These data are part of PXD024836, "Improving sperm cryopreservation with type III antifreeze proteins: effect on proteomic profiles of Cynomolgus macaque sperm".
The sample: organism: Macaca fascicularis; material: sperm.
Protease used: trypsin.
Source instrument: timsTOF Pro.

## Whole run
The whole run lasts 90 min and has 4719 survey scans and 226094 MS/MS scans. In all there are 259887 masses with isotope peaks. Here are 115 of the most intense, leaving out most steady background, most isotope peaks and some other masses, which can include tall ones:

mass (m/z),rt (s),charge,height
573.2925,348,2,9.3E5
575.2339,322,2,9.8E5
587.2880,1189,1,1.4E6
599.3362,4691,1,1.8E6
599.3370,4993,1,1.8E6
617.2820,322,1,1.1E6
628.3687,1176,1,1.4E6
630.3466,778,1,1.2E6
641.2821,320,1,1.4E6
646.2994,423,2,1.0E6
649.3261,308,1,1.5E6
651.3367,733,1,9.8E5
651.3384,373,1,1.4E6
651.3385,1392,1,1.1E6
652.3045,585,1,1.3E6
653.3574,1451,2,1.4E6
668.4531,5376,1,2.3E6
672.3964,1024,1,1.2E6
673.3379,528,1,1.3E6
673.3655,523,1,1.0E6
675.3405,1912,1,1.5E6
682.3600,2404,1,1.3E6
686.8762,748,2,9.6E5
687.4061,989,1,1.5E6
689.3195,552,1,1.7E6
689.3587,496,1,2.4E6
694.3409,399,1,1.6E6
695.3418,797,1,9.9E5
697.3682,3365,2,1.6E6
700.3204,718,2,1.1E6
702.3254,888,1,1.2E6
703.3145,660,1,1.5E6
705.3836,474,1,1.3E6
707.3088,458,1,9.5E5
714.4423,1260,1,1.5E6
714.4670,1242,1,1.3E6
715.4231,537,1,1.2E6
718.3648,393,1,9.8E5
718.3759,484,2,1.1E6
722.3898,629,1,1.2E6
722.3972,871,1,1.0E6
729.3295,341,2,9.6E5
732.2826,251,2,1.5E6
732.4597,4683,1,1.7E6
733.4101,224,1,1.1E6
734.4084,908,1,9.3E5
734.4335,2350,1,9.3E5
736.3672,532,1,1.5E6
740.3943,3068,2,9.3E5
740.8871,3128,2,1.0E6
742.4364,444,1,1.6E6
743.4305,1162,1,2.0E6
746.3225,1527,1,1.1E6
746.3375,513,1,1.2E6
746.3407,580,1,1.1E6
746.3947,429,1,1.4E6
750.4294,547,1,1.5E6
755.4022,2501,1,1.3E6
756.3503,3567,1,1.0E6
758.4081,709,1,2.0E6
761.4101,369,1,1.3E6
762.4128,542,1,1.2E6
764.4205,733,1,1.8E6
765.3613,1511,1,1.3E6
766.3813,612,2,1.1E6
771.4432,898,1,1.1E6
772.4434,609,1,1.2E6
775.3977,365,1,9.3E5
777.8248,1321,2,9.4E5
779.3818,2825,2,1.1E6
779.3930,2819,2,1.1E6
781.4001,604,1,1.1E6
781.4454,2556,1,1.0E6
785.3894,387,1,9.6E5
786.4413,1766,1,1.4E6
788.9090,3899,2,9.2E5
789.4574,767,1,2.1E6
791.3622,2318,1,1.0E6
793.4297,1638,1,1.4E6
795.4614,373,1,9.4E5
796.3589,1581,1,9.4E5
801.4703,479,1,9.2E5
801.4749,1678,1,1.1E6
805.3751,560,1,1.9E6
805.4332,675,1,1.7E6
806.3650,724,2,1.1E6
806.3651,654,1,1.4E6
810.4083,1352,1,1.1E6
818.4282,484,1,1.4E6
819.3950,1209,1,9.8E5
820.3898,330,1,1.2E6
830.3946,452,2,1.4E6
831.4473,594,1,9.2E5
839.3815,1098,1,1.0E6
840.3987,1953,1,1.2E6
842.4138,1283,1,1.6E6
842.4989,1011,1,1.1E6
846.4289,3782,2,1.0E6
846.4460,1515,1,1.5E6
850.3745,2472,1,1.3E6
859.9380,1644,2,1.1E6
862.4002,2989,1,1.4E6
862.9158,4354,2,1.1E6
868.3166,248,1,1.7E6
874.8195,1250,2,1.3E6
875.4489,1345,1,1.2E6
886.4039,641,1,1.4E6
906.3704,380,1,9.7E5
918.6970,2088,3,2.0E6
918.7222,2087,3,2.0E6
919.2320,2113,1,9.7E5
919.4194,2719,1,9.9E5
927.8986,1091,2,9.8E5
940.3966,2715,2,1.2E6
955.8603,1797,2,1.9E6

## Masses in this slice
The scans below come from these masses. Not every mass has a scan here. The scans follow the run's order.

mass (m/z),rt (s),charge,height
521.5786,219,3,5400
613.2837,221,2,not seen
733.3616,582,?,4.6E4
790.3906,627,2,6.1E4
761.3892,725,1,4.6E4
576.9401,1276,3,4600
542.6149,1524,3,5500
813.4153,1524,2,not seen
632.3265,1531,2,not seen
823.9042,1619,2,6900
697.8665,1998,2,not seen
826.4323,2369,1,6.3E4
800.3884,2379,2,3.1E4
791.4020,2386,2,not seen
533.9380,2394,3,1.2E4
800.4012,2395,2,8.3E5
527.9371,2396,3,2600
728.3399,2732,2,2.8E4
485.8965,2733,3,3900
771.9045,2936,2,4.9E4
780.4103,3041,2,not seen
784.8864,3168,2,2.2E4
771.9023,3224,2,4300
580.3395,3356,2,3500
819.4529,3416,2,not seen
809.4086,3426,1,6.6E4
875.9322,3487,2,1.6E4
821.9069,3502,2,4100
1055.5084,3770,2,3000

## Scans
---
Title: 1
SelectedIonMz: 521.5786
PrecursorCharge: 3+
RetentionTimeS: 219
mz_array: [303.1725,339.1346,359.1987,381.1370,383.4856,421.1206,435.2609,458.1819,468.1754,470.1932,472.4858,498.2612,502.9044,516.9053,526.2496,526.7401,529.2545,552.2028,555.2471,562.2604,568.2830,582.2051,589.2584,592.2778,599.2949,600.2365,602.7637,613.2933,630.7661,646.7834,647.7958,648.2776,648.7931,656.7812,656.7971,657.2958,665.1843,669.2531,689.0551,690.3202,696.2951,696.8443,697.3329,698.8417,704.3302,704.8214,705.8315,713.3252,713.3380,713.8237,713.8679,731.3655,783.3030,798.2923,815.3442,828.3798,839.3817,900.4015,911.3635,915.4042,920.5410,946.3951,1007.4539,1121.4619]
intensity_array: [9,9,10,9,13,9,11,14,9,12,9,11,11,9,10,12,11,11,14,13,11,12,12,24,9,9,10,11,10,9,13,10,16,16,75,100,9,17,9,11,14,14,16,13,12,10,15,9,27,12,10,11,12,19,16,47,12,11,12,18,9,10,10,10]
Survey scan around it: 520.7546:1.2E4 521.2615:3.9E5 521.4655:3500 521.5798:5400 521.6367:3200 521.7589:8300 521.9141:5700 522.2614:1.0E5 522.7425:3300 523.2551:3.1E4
Annotation:
* 359.1987 = y3
* 526.2496 = y9-H2O²⁺
* 526.7401 = y9-NH3²⁺
* 555.2471 = y10-NH3²⁺
* 592.2778 = y11²⁺
* 602.7637 = b11²⁺
* 613.2933 = y5-NH3
* 647.7958 = y12-H2O²⁺
* 648.2776 = y12-NH3²⁺
* 656.7971 = y12²⁺
* 657.2958 = y12²⁺ 13C
* 704.3302 = y13-H2O²⁺
* 704.8214 = y13-NH3²⁺
* 713.3380 = y13²⁺
* 731.3655 = y6
* 815.3442 = b8-NH3
* 828.3798 = y7-NH3
* 915.4042 = b9-H2O
Call: HIEGGHSNTDRPSR
Assignment confidence: 80%

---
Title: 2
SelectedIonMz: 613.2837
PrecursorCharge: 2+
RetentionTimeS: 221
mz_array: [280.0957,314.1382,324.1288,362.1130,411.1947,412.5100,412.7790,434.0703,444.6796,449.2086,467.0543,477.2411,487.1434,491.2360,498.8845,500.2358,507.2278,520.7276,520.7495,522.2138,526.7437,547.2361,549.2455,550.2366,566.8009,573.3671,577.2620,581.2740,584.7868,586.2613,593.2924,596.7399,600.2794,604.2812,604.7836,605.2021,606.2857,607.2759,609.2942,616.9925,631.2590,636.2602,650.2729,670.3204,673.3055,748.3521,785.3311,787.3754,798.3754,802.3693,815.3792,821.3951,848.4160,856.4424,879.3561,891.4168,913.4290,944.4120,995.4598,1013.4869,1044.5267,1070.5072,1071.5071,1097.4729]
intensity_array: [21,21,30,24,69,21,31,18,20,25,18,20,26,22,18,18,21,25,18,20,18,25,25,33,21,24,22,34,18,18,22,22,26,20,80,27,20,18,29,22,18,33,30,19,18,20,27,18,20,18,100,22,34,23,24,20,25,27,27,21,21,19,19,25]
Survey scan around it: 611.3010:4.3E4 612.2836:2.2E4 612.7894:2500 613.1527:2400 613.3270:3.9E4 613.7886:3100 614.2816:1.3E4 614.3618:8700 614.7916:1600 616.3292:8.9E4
Annotation:
* 314.1382 = y3
* 411.1947 = y4
* 520.7276 = y11²⁺
* 526.7437 = b12-H2O²⁺
* 549.2455 = y12²⁺
* 604.2812 = prec-H2O²⁺
* 604.7836 = prec-NH3²⁺
* 670.3204 = y7
* 785.3311 = y8
* 798.3754 = b9-NH3
* 815.3792 = b9
* 995.4598 = b11-H2O
* 1013.4869 = b11
* 1070.5072 = b12
* 1071.5071 = b12 13C
* 1097.4729 = y12
Call: KGPASDTASPTGH
Assignment confidence: 98%

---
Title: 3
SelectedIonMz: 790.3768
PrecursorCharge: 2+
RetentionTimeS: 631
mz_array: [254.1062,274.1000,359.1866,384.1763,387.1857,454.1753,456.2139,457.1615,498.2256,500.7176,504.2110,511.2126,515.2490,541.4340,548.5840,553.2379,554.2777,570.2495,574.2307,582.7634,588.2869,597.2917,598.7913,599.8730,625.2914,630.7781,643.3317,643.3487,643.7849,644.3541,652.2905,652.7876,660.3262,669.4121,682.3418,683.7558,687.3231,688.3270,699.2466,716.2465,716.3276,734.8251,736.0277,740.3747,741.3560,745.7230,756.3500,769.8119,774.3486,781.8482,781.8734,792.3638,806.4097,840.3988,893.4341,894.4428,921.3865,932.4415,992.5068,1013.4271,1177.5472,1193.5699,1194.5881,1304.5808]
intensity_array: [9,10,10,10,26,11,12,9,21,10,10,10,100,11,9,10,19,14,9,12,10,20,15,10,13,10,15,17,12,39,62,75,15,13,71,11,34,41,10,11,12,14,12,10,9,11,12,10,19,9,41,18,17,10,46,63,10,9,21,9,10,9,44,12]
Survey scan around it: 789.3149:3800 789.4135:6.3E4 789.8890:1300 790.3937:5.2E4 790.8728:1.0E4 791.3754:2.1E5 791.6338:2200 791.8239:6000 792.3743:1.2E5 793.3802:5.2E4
Annotation:
* 274.1000 = b3
* 359.1866 = a4
* 387.1857 = b4
* 456.2139 = b5-H2O
* 498.2256 = y4-NH3
* 515.2490 = y4
* 570.2495 = b6-H2O
* 588.2869 = y10-H2O²⁺
* 597.2917 = y10²⁺
* 643.3487 = y5
* 682.3418 = y12²⁺
* 687.3231 = b7
* 756.3500 = b8-H2O
* 774.3486 = b8
* 781.8734 = prec-NH3²⁺
* 806.4097 = y6
* 893.4341 = y7
* 992.5068 = y8
* 1193.5699 = y10
Call: TDGISNVSYKPNER
Assignment confidence: 99%

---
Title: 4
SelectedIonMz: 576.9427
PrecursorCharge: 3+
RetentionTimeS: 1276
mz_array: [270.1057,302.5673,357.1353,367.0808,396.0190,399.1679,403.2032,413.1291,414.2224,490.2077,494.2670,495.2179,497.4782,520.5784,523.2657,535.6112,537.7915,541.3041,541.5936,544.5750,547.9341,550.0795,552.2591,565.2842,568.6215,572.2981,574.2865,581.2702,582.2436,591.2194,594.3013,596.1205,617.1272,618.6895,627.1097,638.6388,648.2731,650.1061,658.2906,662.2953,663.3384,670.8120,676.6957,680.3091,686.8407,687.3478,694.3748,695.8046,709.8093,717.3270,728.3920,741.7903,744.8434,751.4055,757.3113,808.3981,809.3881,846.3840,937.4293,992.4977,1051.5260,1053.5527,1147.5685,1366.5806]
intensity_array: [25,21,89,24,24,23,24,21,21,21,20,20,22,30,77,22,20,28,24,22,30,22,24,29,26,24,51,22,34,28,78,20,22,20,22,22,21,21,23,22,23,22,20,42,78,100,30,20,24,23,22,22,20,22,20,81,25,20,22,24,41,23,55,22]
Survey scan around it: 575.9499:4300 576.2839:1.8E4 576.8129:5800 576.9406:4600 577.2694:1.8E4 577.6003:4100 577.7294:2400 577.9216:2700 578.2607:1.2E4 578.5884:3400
Annotation:
* 270.1057 = internal-PGD
* 357.1353 = b4
* 523.2657 = y4
* 565.2842 = y10-H2O²⁺
* 574.2865 = y10²⁺
* 582.2436 = b7
* 594.3013 = y5
* 686.8407 = y13²⁺
* 687.3478 = y13²⁺ 13C
* 808.3981 = y7
* 937.4293 = y8
* 1147.5685 = y10
Call: SPGDPGAPLEDVAHNPR
Assignment confidence: 90%

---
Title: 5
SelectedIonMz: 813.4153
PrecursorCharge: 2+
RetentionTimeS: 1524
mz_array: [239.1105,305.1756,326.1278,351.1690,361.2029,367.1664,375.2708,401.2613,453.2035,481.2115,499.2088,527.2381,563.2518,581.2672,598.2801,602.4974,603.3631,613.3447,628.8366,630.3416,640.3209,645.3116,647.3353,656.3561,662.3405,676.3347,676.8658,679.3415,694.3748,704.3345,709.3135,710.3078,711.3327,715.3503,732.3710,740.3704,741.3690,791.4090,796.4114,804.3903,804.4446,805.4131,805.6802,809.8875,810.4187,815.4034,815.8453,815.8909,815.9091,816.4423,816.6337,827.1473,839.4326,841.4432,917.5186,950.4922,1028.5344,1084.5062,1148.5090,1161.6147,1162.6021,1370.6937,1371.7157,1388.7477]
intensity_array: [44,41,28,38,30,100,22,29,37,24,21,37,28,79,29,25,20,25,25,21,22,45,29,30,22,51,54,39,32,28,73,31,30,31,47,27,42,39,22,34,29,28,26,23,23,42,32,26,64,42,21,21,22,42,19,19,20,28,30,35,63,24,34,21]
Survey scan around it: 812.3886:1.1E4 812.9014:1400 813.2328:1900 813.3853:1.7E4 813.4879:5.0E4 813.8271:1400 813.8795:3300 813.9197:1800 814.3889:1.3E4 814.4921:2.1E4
Annotation:
* 239.1105 = b2
* 305.1756 = y3
* 367.1664 = b3
* 563.2518 = b5-H2O
* 581.2672 = b5
* 630.3416 = y11²⁺
* 676.3347 = y6
* 694.3748 = y12²⁺
* 709.3135 = b6
* 740.3704 = b13²⁺
* 804.3903 = b7-H2O
* 804.4446 = y7
* 917.5186 = y8
* 950.4922 = b8
* 1028.5344 = y9-NH3
* 1370.6937 = y12-NH3
Call: THQVDQLKEEISAK
Assignment confidence: 99%

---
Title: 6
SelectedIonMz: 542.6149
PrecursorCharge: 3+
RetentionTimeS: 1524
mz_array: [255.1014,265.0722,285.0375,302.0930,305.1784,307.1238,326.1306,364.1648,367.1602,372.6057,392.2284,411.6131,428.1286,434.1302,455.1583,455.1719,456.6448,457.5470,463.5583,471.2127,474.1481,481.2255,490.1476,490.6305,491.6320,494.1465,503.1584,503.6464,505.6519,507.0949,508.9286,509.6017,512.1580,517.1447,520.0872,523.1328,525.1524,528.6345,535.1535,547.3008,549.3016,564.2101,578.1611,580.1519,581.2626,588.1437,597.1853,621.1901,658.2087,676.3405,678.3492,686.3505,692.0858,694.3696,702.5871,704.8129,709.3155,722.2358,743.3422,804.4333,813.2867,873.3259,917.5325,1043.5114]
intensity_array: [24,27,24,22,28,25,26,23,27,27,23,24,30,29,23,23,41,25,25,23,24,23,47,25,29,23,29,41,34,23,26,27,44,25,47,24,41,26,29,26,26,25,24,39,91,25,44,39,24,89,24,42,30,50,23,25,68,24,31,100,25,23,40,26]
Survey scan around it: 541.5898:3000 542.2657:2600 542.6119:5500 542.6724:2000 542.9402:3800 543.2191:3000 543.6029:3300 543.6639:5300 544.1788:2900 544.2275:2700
The same neutral mass as scan 5, at another charge and at about the same time. The peaks in common include that scan's b5, b6, y3, y6, y7, y8 and y12²⁺.
Annotation:
* 305.1784 = y3
* 471.2127 = internal-QVDQ
* 508.9286 = y13³⁺
* 547.3008 = y5
* 581.2626 = b5
* 676.3405 = y6
* 694.3696 = y12²⁺
* 709.3155 = b6
* 804.4333 = y7
* 917.5325 = y8
Call: THQVDQLKEEISAK
Assignment confidence: 99%

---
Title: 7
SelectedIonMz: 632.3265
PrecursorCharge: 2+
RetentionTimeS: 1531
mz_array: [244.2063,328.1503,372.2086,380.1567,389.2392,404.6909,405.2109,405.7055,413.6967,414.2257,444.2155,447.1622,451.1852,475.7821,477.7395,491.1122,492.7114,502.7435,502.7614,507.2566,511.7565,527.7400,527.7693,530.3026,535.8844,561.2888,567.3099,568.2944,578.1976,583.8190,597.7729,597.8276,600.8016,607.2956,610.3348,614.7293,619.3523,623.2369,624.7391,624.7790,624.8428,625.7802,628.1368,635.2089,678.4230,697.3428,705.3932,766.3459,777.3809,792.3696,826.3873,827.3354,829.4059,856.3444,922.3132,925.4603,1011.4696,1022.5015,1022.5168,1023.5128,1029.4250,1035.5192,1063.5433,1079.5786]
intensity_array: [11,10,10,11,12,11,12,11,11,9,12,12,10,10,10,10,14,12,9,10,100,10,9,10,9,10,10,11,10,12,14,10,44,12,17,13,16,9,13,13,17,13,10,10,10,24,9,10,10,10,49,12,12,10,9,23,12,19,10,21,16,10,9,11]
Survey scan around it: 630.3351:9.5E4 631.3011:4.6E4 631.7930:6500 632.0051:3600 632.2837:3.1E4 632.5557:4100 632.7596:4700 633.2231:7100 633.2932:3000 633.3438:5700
Annotation:
* 404.6909 = y6-H2O²⁺
* 413.6967 = y6²⁺
* 502.7614 = y8-H2O²⁺
* 511.7565 = y8²⁺
* 567.3099 = b6
* 568.2944 = y9²⁺
* 697.3428 = y5
* 826.3873 = y6
* 925.4603 = y7
* 1022.5168 = y8
Call: AGLPVEHHTFR
Assignment confidence: 99%

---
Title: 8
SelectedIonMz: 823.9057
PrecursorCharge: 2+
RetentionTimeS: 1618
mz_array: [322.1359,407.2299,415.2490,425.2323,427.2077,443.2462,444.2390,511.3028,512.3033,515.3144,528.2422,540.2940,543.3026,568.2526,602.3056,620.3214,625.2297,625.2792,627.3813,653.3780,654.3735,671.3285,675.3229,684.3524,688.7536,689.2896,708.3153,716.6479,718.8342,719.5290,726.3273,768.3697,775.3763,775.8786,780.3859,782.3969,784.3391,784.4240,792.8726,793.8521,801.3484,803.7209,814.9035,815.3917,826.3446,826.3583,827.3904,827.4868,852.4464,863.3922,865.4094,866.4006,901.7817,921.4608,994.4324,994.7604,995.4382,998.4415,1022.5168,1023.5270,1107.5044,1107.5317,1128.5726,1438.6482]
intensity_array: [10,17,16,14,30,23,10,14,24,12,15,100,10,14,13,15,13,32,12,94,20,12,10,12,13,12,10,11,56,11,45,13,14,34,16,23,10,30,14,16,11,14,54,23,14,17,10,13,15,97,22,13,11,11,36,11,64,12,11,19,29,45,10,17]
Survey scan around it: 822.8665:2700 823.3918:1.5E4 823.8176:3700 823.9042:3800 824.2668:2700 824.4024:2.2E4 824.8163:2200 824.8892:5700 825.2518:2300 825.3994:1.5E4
Annotation:
* 427.2077 = b4
* 443.2462 = internal-ISEL
* 512.3033 = a5
* 540.2940 = b5
* 625.2792 = y5
* 653.3780 = b6
* 675.3229 = y11²⁺
* 708.3153 = y6-H2O
* 718.8342 = y12²⁺
* 726.3273 = y6
* 775.3763 = y13²⁺
* 784.4240 = b7
* 814.9035 = prec-H2O²⁺
* 815.3917 = prec-NH3²⁺
* 863.3922 = y7
* 921.4608 = b8
* 994.4324 = y8
* 1022.5168 = b9
* 1107.5317 = y9
Call: PISELLMHTGETYR
Assignment confidence: 99%

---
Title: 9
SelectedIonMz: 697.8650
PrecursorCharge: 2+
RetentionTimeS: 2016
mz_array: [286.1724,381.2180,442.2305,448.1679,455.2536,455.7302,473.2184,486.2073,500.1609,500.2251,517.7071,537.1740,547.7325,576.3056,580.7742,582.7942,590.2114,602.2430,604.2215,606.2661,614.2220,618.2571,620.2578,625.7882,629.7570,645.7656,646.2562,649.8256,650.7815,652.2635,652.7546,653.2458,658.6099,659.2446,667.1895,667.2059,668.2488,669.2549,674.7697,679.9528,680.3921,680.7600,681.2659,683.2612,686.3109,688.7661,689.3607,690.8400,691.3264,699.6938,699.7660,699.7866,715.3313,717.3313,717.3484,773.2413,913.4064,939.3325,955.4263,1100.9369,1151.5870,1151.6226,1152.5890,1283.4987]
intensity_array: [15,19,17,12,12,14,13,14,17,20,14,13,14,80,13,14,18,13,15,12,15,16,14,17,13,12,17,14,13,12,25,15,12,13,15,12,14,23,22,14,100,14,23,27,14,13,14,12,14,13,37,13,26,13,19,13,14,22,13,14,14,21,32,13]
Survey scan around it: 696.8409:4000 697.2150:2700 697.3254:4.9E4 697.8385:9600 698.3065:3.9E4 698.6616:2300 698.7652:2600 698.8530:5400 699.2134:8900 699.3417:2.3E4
Annotation: none
Call: unidentified

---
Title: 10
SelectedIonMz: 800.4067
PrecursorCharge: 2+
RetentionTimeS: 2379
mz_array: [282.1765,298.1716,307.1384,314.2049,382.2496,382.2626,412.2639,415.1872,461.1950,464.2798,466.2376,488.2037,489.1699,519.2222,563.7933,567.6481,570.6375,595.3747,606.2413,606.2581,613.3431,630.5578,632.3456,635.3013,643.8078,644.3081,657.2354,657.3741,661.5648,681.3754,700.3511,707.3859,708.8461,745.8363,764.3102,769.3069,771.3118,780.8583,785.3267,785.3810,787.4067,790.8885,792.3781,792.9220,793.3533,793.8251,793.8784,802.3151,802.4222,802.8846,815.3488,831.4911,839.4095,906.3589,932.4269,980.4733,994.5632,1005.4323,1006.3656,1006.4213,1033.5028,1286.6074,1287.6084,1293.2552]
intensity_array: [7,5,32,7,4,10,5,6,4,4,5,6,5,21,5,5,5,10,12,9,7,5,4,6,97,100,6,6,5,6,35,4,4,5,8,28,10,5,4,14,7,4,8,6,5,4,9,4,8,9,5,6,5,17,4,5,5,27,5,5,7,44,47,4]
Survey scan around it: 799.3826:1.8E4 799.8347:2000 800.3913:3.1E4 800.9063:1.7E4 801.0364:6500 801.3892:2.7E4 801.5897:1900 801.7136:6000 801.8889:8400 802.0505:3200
Annotation:
* 282.1765 = internal-IPA
* 307.1384 = y2
* 314.2049 = b3
* 464.2798 = b5-H2O
* 519.2222 = y4
* 595.3747 = b6
* 606.2581 = y5
* 635.3013 = y11-NH3²⁺
* 643.8078 = y11²⁺
* 644.3081 = y11²⁺ 13C
* 700.3511 = y12²⁺
* 769.3069 = y6
* 831.4911 = b8
* 906.3589 = y7
* 994.5632 = b9
* 1005.4323 = y8
* 1286.6074 = y11
* 1287.6084 = y11 13C
Call: SIIPAIVHYSPDC(+57.02)K
Assignment confidence: 99%

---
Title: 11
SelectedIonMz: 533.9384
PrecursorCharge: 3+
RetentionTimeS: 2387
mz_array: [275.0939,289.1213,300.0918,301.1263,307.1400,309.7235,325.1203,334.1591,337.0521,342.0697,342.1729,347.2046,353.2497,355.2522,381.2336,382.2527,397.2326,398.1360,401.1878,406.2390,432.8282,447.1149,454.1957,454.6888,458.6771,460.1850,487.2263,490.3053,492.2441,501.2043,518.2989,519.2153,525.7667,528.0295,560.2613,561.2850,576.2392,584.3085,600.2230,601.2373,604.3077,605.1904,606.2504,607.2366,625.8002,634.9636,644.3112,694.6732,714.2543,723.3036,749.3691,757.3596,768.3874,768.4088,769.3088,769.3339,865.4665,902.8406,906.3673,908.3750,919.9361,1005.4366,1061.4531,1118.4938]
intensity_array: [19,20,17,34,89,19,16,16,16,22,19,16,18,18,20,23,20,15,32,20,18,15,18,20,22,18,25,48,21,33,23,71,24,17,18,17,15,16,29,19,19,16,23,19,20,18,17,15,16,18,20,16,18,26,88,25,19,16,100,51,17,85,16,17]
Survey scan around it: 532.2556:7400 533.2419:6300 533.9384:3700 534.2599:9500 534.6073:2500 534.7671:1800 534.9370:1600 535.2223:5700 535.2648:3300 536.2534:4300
Same neutral mass as scan 10, in a different charge state and at about the same time. The peaks in common include that scan's y2, y4, y5, y6, y7 and y8.
Annotation:
* 307.1400 = y2
* 487.2263 = internal-VHYS
* 501.2043 = y4-H2O
* 518.2989 = internal-PAIVH
* 519.2153 = y4
* 606.2504 = y5
* 769.3088 = y6
* 906.3673 = y7
* 1005.4366 = y8
Call: SIIPAIVHYSPDC(+57.02)K
Assignment confidence: 90%

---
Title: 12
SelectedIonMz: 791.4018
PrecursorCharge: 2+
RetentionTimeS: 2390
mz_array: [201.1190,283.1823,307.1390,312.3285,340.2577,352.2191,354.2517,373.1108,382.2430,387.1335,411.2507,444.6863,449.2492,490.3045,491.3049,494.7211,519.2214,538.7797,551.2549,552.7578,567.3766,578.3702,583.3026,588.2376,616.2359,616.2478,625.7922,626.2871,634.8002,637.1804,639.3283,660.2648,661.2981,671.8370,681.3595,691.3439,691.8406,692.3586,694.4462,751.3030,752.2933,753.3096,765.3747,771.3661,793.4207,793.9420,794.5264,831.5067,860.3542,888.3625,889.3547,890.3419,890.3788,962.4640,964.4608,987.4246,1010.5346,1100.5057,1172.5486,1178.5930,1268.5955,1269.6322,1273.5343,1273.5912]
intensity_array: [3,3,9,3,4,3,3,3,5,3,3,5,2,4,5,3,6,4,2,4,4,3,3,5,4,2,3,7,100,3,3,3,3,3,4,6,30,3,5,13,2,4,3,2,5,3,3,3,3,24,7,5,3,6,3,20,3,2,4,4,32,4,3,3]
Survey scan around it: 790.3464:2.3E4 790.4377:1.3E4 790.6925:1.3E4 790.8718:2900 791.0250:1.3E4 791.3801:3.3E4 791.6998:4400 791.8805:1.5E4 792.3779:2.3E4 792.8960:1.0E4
Relative to scan 11, this peptide measures about 18.00 Da lighter. Recurring here: scan 11's y2 and y4. Moved by the same mass: that scan's y5 to 588.2376, y6 to 751.3030, y7 to 888.3625, y8 to 987.4246.
Annotation:
* 201.1190 = b2
* 307.1390 = y2
* 411.2507 = b4
* 444.6863 = y7²⁺
* 519.2214 = y4
* 588.2376 = y5
* 625.7922 = y11-H2O²⁺
* 626.2871 = y11-NH3²⁺
* 634.8002 = y11²⁺
* 691.3439 = y12²⁺
* 694.4462 = b7
* 751.3030 = y6
* 831.5067 = b8
* 888.3625 = y7
* 987.4246 = y8
* 1100.5057 = y9
* 1268.5955 = y11
Call: SIIPAIVHYS(-18.01)PDC(+57.02)K
Assignment confidence: 85%

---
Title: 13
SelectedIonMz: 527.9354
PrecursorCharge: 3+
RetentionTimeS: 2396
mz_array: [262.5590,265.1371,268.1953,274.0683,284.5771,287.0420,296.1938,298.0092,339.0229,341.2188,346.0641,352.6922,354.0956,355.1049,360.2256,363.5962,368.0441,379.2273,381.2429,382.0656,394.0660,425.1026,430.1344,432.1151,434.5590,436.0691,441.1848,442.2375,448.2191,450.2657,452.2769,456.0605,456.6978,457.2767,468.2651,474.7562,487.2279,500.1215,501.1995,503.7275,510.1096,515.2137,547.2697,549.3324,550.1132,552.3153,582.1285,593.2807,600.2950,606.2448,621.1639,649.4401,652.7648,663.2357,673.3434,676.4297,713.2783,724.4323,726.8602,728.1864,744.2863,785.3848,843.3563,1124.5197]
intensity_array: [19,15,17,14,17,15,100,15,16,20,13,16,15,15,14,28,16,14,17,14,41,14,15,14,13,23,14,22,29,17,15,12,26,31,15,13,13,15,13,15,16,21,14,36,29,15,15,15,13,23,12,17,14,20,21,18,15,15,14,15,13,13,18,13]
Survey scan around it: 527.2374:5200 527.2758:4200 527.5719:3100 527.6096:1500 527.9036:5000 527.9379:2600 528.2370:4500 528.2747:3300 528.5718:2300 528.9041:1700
Annotation: none
Call: no confident match

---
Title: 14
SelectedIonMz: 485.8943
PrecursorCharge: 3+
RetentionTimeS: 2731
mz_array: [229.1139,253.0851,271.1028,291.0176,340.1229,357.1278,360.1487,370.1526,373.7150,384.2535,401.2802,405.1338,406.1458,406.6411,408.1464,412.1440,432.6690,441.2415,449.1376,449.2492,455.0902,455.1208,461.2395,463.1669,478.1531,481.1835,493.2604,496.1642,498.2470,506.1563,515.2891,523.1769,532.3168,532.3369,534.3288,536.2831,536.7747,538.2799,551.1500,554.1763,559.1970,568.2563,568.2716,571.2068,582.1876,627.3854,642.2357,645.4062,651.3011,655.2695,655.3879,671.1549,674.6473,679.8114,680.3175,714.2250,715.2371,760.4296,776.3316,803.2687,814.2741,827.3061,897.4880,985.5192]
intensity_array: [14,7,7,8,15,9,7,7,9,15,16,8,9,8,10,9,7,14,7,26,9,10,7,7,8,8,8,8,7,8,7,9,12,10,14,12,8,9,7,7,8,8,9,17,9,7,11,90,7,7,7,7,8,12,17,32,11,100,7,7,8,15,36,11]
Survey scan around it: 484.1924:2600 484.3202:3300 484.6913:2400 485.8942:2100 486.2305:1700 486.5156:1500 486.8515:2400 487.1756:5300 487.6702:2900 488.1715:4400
Annotation:
* 340.1229 = internal-SHD
* 384.2535 = y3-NH3
* 401.2802 = y3
* 406.1458 = b8²⁺
* 449.2492 = y7²⁺
* 515.2891 = y4-NH3
* 532.3369 = y4
* 536.2831 = y9²⁺
* 559.1970 = b6
* 645.4062 = y5
* 651.3011 = y11²⁺
* 679.8114 = y12²⁺
* 680.3175 = y12²⁺ 13C
* 760.4296 = y6
* 897.4880 = y7
Call: PGDDSSHDLMLLR
Assignment confidence: 99%

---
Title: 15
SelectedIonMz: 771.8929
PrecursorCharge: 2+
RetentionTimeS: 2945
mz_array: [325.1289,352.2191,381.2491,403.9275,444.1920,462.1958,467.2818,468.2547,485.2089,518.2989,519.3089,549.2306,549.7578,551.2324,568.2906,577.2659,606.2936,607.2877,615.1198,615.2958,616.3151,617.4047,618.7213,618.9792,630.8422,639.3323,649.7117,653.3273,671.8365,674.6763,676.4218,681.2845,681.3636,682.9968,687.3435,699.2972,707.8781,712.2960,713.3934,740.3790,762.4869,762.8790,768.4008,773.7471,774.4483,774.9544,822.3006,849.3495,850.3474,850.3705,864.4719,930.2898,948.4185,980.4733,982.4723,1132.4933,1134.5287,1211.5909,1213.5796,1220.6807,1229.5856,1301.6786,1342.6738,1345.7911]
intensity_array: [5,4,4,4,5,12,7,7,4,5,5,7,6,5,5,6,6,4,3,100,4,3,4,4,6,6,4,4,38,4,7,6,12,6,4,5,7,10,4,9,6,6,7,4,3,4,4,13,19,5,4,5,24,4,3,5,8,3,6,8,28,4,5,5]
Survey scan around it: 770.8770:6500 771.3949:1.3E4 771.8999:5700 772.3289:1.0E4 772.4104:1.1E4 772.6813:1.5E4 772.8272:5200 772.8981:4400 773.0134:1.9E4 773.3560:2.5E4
Compared with scan 11, the neutral mass is about 57.02 Da lighter. Shifted by that mass: that scan's y4 to 462.1958, y5 to 549.2306, y6 to 712.2960, y7 to 849.3495, y8 to 948.4185.
Annotation:
* 381.2491 = internal-PAIV
* 444.1920 = y4-H2O
* 462.1958 = y4
* 485.2089 = internal-HYSP
* 549.2306 = y5
* 606.2936 = y11-H2O²⁺
* 615.2958 = y11²⁺
* 671.8365 = y12²⁺
* 676.4218 = b7-H2O
* 681.3636 = internal-PAIVHY
* 712.2960 = y6
* 762.8790 = prec-H2O²⁺
* 849.3495 = y7
* 948.4185 = y8
* 1211.5909 = y11-H2O
* 1229.5856 = y11
* 1342.6738 = y12
Call: SIIPAIVHYSPDCK
Assignment confidence: 99%

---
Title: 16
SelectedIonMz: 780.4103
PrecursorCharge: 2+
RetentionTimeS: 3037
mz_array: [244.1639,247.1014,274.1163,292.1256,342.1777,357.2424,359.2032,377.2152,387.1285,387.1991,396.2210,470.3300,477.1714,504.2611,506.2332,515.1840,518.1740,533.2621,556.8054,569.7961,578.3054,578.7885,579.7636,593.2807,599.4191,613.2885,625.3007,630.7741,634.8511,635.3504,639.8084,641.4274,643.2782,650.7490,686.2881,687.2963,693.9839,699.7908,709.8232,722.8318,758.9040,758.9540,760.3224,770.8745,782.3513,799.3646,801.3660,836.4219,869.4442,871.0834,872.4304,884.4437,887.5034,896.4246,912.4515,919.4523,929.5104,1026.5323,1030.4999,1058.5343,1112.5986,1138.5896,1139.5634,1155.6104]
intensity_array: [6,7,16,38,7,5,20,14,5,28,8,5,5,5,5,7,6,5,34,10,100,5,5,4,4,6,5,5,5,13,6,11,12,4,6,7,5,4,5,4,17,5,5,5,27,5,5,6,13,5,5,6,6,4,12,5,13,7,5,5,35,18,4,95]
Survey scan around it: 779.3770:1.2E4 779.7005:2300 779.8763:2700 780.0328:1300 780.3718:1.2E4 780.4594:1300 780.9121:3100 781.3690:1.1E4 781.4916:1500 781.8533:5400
Annotation:
* 244.1639 = y2
* 274.1163 = b3-H2O
* 292.1256 = b3
* 357.2424 = y3
* 387.1285 = internal-PEC(+57.02)
* 387.1991 = b4-H2O
* 470.3300 = y4
* 515.1840 = internal-PEC(+57.02)Q
* 569.7961 = y9-NH3²⁺
* 578.3054 = y9²⁺
* 593.2807 = b10-H2O²⁺
* 613.2885 = b6-H2O
* 634.8511 = y10²⁺
* 641.4274 = y5
* 686.2881 = internal-PEC(+57.02)QK(+43.01)
* 799.3646 = internal-PEC(+57.02)QK(+43.01)L
* 929.5104 = y7
* 1138.5896 = y9-NH3
* 1155.6104 = y9
Call: GFSIPEC(+57.02)QK(+43.01)LLPK
Assignment confidence: 90%

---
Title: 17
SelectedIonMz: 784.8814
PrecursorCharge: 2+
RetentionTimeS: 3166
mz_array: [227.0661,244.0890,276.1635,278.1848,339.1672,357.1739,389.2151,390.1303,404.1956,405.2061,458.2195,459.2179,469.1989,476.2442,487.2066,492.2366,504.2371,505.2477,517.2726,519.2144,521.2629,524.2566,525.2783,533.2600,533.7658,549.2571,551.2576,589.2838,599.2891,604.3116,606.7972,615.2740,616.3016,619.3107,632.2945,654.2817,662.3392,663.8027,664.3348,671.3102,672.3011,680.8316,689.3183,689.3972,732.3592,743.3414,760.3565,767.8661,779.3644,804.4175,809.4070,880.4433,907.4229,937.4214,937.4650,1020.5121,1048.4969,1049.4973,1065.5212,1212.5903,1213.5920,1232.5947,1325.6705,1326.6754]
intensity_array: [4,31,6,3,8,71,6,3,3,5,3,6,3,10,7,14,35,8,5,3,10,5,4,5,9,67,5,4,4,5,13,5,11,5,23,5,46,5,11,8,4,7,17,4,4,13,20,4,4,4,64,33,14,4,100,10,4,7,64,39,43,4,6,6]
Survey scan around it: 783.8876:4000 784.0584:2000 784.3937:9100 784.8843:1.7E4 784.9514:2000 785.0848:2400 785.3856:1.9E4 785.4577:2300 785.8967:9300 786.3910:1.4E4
Annotation:
* 227.0661 = b2-NH3
* 244.0890 = b2
* 276.1635 = y2
* 357.1739 = b3
* 389.2151 = internal-QLF
* 405.2061 = y3
* 476.2442 = a4
* 492.2366 = y4
* 504.2371 = b4
* 517.2726 = internal-QLFQ
* 524.2566 = y10-H2O²⁺
* 533.2600 = y10²⁺
* 549.2571 = y5
* 606.7972 = y11²⁺
* 615.2740 = b5-NH3
* 632.2945 = b5
* 662.3392 = y6
* 671.3102 = b6-H2O
* 689.3183 = b6
* 732.3592 = a7
* 760.3565 = b7
* 809.4070 = y7
* 880.4433 = y8
* 907.4229 = b8
* 937.4650 = y9
* 1020.5121 = b9
* 1048.4969 = y10-NH3
* 1065.5212 = y10
* 1212.5903 = y11
* 1213.5920 = y11 13C
* 1325.6705 = y12
* 1326.6754 = y12 13C
Call: DQLFQGAFLGSETR
Assignment confidence: 99%

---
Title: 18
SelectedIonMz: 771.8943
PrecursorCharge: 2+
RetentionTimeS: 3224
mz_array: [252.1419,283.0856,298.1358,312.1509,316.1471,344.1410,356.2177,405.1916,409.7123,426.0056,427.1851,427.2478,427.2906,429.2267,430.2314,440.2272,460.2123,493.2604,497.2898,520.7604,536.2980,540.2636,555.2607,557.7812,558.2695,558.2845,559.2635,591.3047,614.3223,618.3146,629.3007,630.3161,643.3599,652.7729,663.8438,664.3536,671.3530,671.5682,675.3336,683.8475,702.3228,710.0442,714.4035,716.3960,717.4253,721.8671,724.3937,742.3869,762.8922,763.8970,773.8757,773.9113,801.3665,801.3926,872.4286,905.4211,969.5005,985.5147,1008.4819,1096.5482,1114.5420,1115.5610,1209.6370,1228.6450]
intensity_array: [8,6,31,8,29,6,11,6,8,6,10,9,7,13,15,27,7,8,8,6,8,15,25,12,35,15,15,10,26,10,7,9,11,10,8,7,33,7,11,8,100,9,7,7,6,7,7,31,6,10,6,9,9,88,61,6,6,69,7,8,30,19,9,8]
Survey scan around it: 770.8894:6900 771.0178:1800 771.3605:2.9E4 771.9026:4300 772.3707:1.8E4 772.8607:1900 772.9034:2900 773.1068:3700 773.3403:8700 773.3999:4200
Annotation:
* 298.1358 = b3-H2O
* 316.1471 = b3
* 427.2478 = internal-LELA
* 429.2267 = b4
* 440.2272 = y3
* 493.2604 = y8²⁺
* 540.2636 = b5-H2O
* 555.2607 = y4
* 557.7812 = y9²⁺
* 558.2695 = b5
* 558.2845 = y9²⁺ 13C
* 614.3223 = y10²⁺
* 643.3599 = a6
* 671.3530 = b6
* 702.3228 = y5
* 742.3869 = b7
* 762.8922 = prec-H2O²⁺
* 801.3926 = y6
* 872.4286 = y7
* 985.5147 = y8
* 1096.5482 = y9-H2O
* 1114.5420 = y9
* 1209.6370 = y10-H2O
Call: DTVLELAVFDQHR
Assignment confidence: 99%

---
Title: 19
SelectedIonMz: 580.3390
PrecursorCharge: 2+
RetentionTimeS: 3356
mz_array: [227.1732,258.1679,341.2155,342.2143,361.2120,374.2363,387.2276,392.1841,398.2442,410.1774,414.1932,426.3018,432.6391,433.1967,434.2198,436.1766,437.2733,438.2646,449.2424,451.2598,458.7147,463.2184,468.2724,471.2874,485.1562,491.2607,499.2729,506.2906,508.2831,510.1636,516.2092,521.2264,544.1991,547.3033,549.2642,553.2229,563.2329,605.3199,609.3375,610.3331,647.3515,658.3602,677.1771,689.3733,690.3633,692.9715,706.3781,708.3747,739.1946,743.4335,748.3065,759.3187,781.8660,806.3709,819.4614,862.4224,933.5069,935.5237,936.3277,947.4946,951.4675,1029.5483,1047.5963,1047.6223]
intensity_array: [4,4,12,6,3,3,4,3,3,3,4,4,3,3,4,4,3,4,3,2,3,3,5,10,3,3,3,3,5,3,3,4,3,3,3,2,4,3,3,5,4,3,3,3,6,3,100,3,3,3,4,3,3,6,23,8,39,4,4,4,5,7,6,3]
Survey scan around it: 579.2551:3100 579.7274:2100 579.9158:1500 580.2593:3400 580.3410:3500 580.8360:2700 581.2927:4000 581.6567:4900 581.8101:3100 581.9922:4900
Annotation:
* 227.1732 = b2
* 341.2155 = b3
* 361.2120 = y3
* 437.2733 = b4-NH3
* 438.2646 = internal-LNLP
* 491.2607 = y4-NH3
* 508.2831 = y4
* 706.3781 = y6
* 819.4614 = y7
* 933.5069 = y8
Call: ILNLPTFSVR
Assignment confidence: 99%

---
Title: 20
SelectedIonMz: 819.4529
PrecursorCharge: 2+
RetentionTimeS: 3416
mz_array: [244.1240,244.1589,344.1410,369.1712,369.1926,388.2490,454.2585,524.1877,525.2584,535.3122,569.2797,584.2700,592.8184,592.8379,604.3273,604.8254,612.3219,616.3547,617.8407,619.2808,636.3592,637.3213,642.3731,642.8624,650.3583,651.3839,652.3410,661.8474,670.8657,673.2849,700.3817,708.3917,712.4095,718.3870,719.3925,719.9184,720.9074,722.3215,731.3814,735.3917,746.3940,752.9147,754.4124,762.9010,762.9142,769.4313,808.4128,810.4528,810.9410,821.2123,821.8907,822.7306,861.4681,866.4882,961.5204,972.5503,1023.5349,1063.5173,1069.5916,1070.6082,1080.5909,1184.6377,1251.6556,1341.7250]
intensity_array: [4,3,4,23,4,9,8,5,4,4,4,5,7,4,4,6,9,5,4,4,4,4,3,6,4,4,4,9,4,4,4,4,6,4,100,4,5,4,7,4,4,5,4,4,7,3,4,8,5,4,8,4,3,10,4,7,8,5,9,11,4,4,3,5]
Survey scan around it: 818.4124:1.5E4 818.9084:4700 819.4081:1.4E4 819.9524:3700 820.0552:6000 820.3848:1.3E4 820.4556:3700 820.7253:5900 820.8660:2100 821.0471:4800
Annotation:
* 244.1240 = internal-KD
* 344.1410 = internal-DVE
* 369.1712 = internal-PGVD
* 388.2490 = y4
* 454.2585 = b5
* 535.3122 = y10²⁺
* 569.2797 = b6
* 592.8184 = y11²⁺
* 616.3547 = y6
* 652.3410 = b13-H2O²⁺
* 670.8657 = y13²⁺
* 719.3925 = y14²⁺
* 731.3814 = y7
* 746.3940 = b15²⁺
* 754.4124 = y15-NH3²⁺
* 762.9142 = y15²⁺
* 810.4528 = prec-H2O²⁺
* 810.9410 = prec-NH3²⁺
* 972.5503 = y9
* 1069.5916 = y10
* 1184.6377 = y11
Call: LSPGVDPLKDVEALGK
Assignment confidence: 99%

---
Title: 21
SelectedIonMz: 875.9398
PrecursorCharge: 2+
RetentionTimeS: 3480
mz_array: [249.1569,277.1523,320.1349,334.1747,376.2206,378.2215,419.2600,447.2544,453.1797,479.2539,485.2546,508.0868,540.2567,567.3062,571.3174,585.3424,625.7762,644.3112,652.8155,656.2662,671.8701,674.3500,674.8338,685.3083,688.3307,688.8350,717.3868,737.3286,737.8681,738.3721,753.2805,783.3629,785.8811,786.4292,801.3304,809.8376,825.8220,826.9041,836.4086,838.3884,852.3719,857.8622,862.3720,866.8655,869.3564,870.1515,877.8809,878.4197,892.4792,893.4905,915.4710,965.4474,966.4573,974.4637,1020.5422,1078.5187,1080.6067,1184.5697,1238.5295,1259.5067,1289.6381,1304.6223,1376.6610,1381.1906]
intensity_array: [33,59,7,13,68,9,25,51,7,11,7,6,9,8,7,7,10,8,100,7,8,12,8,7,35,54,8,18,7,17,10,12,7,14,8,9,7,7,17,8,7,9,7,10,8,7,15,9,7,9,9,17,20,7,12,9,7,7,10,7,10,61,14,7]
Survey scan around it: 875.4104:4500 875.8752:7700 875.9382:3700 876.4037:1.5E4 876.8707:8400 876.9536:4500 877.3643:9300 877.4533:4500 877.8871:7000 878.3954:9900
Annotation:
* 249.1569 = a2
* 277.1523 = b2
* 376.2206 = b3
* 419.2600 = a4
* 447.2544 = b4
* 479.2539 = y4
* 644.3112 = y11-NH3²⁺
* 652.8155 = y11²⁺
* 688.3307 = y12²⁺
* 688.8350 = y12²⁺ 13C
* 737.3286 = y6
* 737.8681 = y13²⁺
* 786.4292 = b7
* 836.4086 = y7
* 915.4710 = b8
* 965.4474 = y8
* 966.4573 = y8 13C
* 1078.5187 = y9
* 1304.6223 = y11
Call: YLVAPELEVEEFNAK
Assignment confidence: 90%

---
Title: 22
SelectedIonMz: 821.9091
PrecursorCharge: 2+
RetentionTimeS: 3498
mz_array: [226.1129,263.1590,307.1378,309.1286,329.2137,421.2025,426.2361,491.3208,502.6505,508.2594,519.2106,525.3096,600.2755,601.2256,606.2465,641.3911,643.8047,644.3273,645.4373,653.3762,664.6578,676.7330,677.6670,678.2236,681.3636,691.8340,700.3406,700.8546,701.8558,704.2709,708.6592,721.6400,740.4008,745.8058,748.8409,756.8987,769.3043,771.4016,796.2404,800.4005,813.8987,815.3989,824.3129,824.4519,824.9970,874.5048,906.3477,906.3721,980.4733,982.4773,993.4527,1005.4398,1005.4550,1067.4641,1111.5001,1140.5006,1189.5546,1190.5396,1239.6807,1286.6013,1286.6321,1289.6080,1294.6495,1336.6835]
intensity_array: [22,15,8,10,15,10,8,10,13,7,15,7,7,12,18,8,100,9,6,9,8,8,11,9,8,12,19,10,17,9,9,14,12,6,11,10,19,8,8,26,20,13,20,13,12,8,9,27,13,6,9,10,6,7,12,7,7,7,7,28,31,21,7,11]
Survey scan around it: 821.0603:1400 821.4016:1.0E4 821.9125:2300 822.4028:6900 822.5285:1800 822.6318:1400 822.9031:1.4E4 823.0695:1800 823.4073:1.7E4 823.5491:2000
Relative to scan 10, the neutral mass is about 43.00 Da heavier. Shared peaks include scan 10's y4, y5, y6, y7, y8, y11, y11²⁺ and y12²⁺. Shifted by that mass: scan 10's b8 to 874.5048.
Annotation:
* 226.1129 = b2-H2O
* 307.1378 = y2
* 329.2137 = a3
* 519.2106 = y4
* 525.3096 = b5
* 606.2465 = y5
* 643.8047 = y11²⁺
* 681.3636 = internal-PAIVHY
* 691.8340 = y12-NH3²⁺
* 700.3406 = y12²⁺
* 756.8987 = y13²⁺
* 769.3043 = y6
* 874.5048 = b8
* 906.3721 = y7
* 1005.4398 = y8
* 1189.5546 = y10
* 1286.6321 = y11
* 1336.6835 = b12
Call: (+43.01)-SIIPAIVHYSPDC(+57.02)K
Assignment confidence: 85%

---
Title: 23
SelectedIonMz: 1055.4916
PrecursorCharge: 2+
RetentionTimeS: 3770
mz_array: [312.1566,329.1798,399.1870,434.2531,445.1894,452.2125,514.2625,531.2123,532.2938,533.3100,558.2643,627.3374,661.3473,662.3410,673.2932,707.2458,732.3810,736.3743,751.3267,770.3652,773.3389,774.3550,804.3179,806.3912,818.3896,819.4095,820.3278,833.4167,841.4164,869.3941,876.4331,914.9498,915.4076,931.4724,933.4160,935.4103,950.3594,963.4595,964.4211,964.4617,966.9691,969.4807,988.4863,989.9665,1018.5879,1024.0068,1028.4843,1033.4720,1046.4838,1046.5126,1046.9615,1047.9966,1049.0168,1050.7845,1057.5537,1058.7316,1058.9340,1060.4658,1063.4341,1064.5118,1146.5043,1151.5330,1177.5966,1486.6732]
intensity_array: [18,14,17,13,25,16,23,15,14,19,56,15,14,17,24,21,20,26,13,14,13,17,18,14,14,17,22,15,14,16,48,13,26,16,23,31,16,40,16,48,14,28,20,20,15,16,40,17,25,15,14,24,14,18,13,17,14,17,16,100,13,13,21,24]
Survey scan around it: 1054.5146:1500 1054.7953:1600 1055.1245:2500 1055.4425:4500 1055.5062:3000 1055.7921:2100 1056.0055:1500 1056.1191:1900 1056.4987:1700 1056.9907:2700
Annotation:
* 312.1566 = b3-H2O
* 329.1798 = internal-SLQ
* 445.1894 = b4
* 532.2938 = y5
* 558.2643 = b5
* 661.3473 = y6
* 673.2932 = b6
* 732.3810 = y7
* 819.4095 = y8
* 820.3278 = b7
* 833.4167 = y16²⁺
* 876.4331 = y9
* 915.4076 = b8-H2O
* 933.4160 = b8
* 963.4595 = y10
* 964.4617 = y10 13C
* 1028.4843 = b9-H2O
* 1046.5126 = b9
* 1064.5118 = y11
* 1177.5966 = y12
Call: SLEDIDM(+15.99)LLTSGSAEGSLQK
Assignment confidence: 90%

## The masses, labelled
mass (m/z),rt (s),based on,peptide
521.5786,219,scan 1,HIEGGHSNTDRPSR (uncertain)
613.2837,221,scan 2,KGPASDTASPTGH
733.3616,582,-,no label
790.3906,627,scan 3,TDGISNVSYKPNER
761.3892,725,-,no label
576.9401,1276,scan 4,SPGDPGAPLEDVAHNPR
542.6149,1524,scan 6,THQVDQLKEEISAK
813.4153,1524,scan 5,THQVDQLKEEISAK
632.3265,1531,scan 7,AGLPVEHHTFR
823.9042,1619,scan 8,PISELLMHTGETYR
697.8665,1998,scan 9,no label
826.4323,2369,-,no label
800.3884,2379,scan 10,SIIPAIVHYSPDC(+57.02)K
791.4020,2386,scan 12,SIIPAIVHYS(-18.01)PDC(+57.02)K
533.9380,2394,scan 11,SIIPAIVHYSPDC(+57.02)K
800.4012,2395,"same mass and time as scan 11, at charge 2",SIIPAIVHYSPDC(+57.02)K
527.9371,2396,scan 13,no label
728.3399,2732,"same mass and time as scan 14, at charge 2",PGDDSSHDLMLLR
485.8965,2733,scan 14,PGDDSSHDLMLLR
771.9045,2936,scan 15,SIIPAIVHYSPDCK
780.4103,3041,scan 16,GFSIPEC(+57.02)QK(+43.01)LLPK
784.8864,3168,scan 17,DQLFQGAFLGSETR
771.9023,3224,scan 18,DTVLELAVFDQHR
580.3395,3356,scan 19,ILNLPTFSVR
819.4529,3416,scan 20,LSPGVDPLKDVEALGK
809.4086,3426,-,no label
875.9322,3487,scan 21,YLVAPELEVEEFNAK
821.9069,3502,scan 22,(+43.01)-SIIPAIVHYSPDC(+57.02)K
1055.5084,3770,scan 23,SLEDIDM(+15.99)LLTSGSAEGSLQK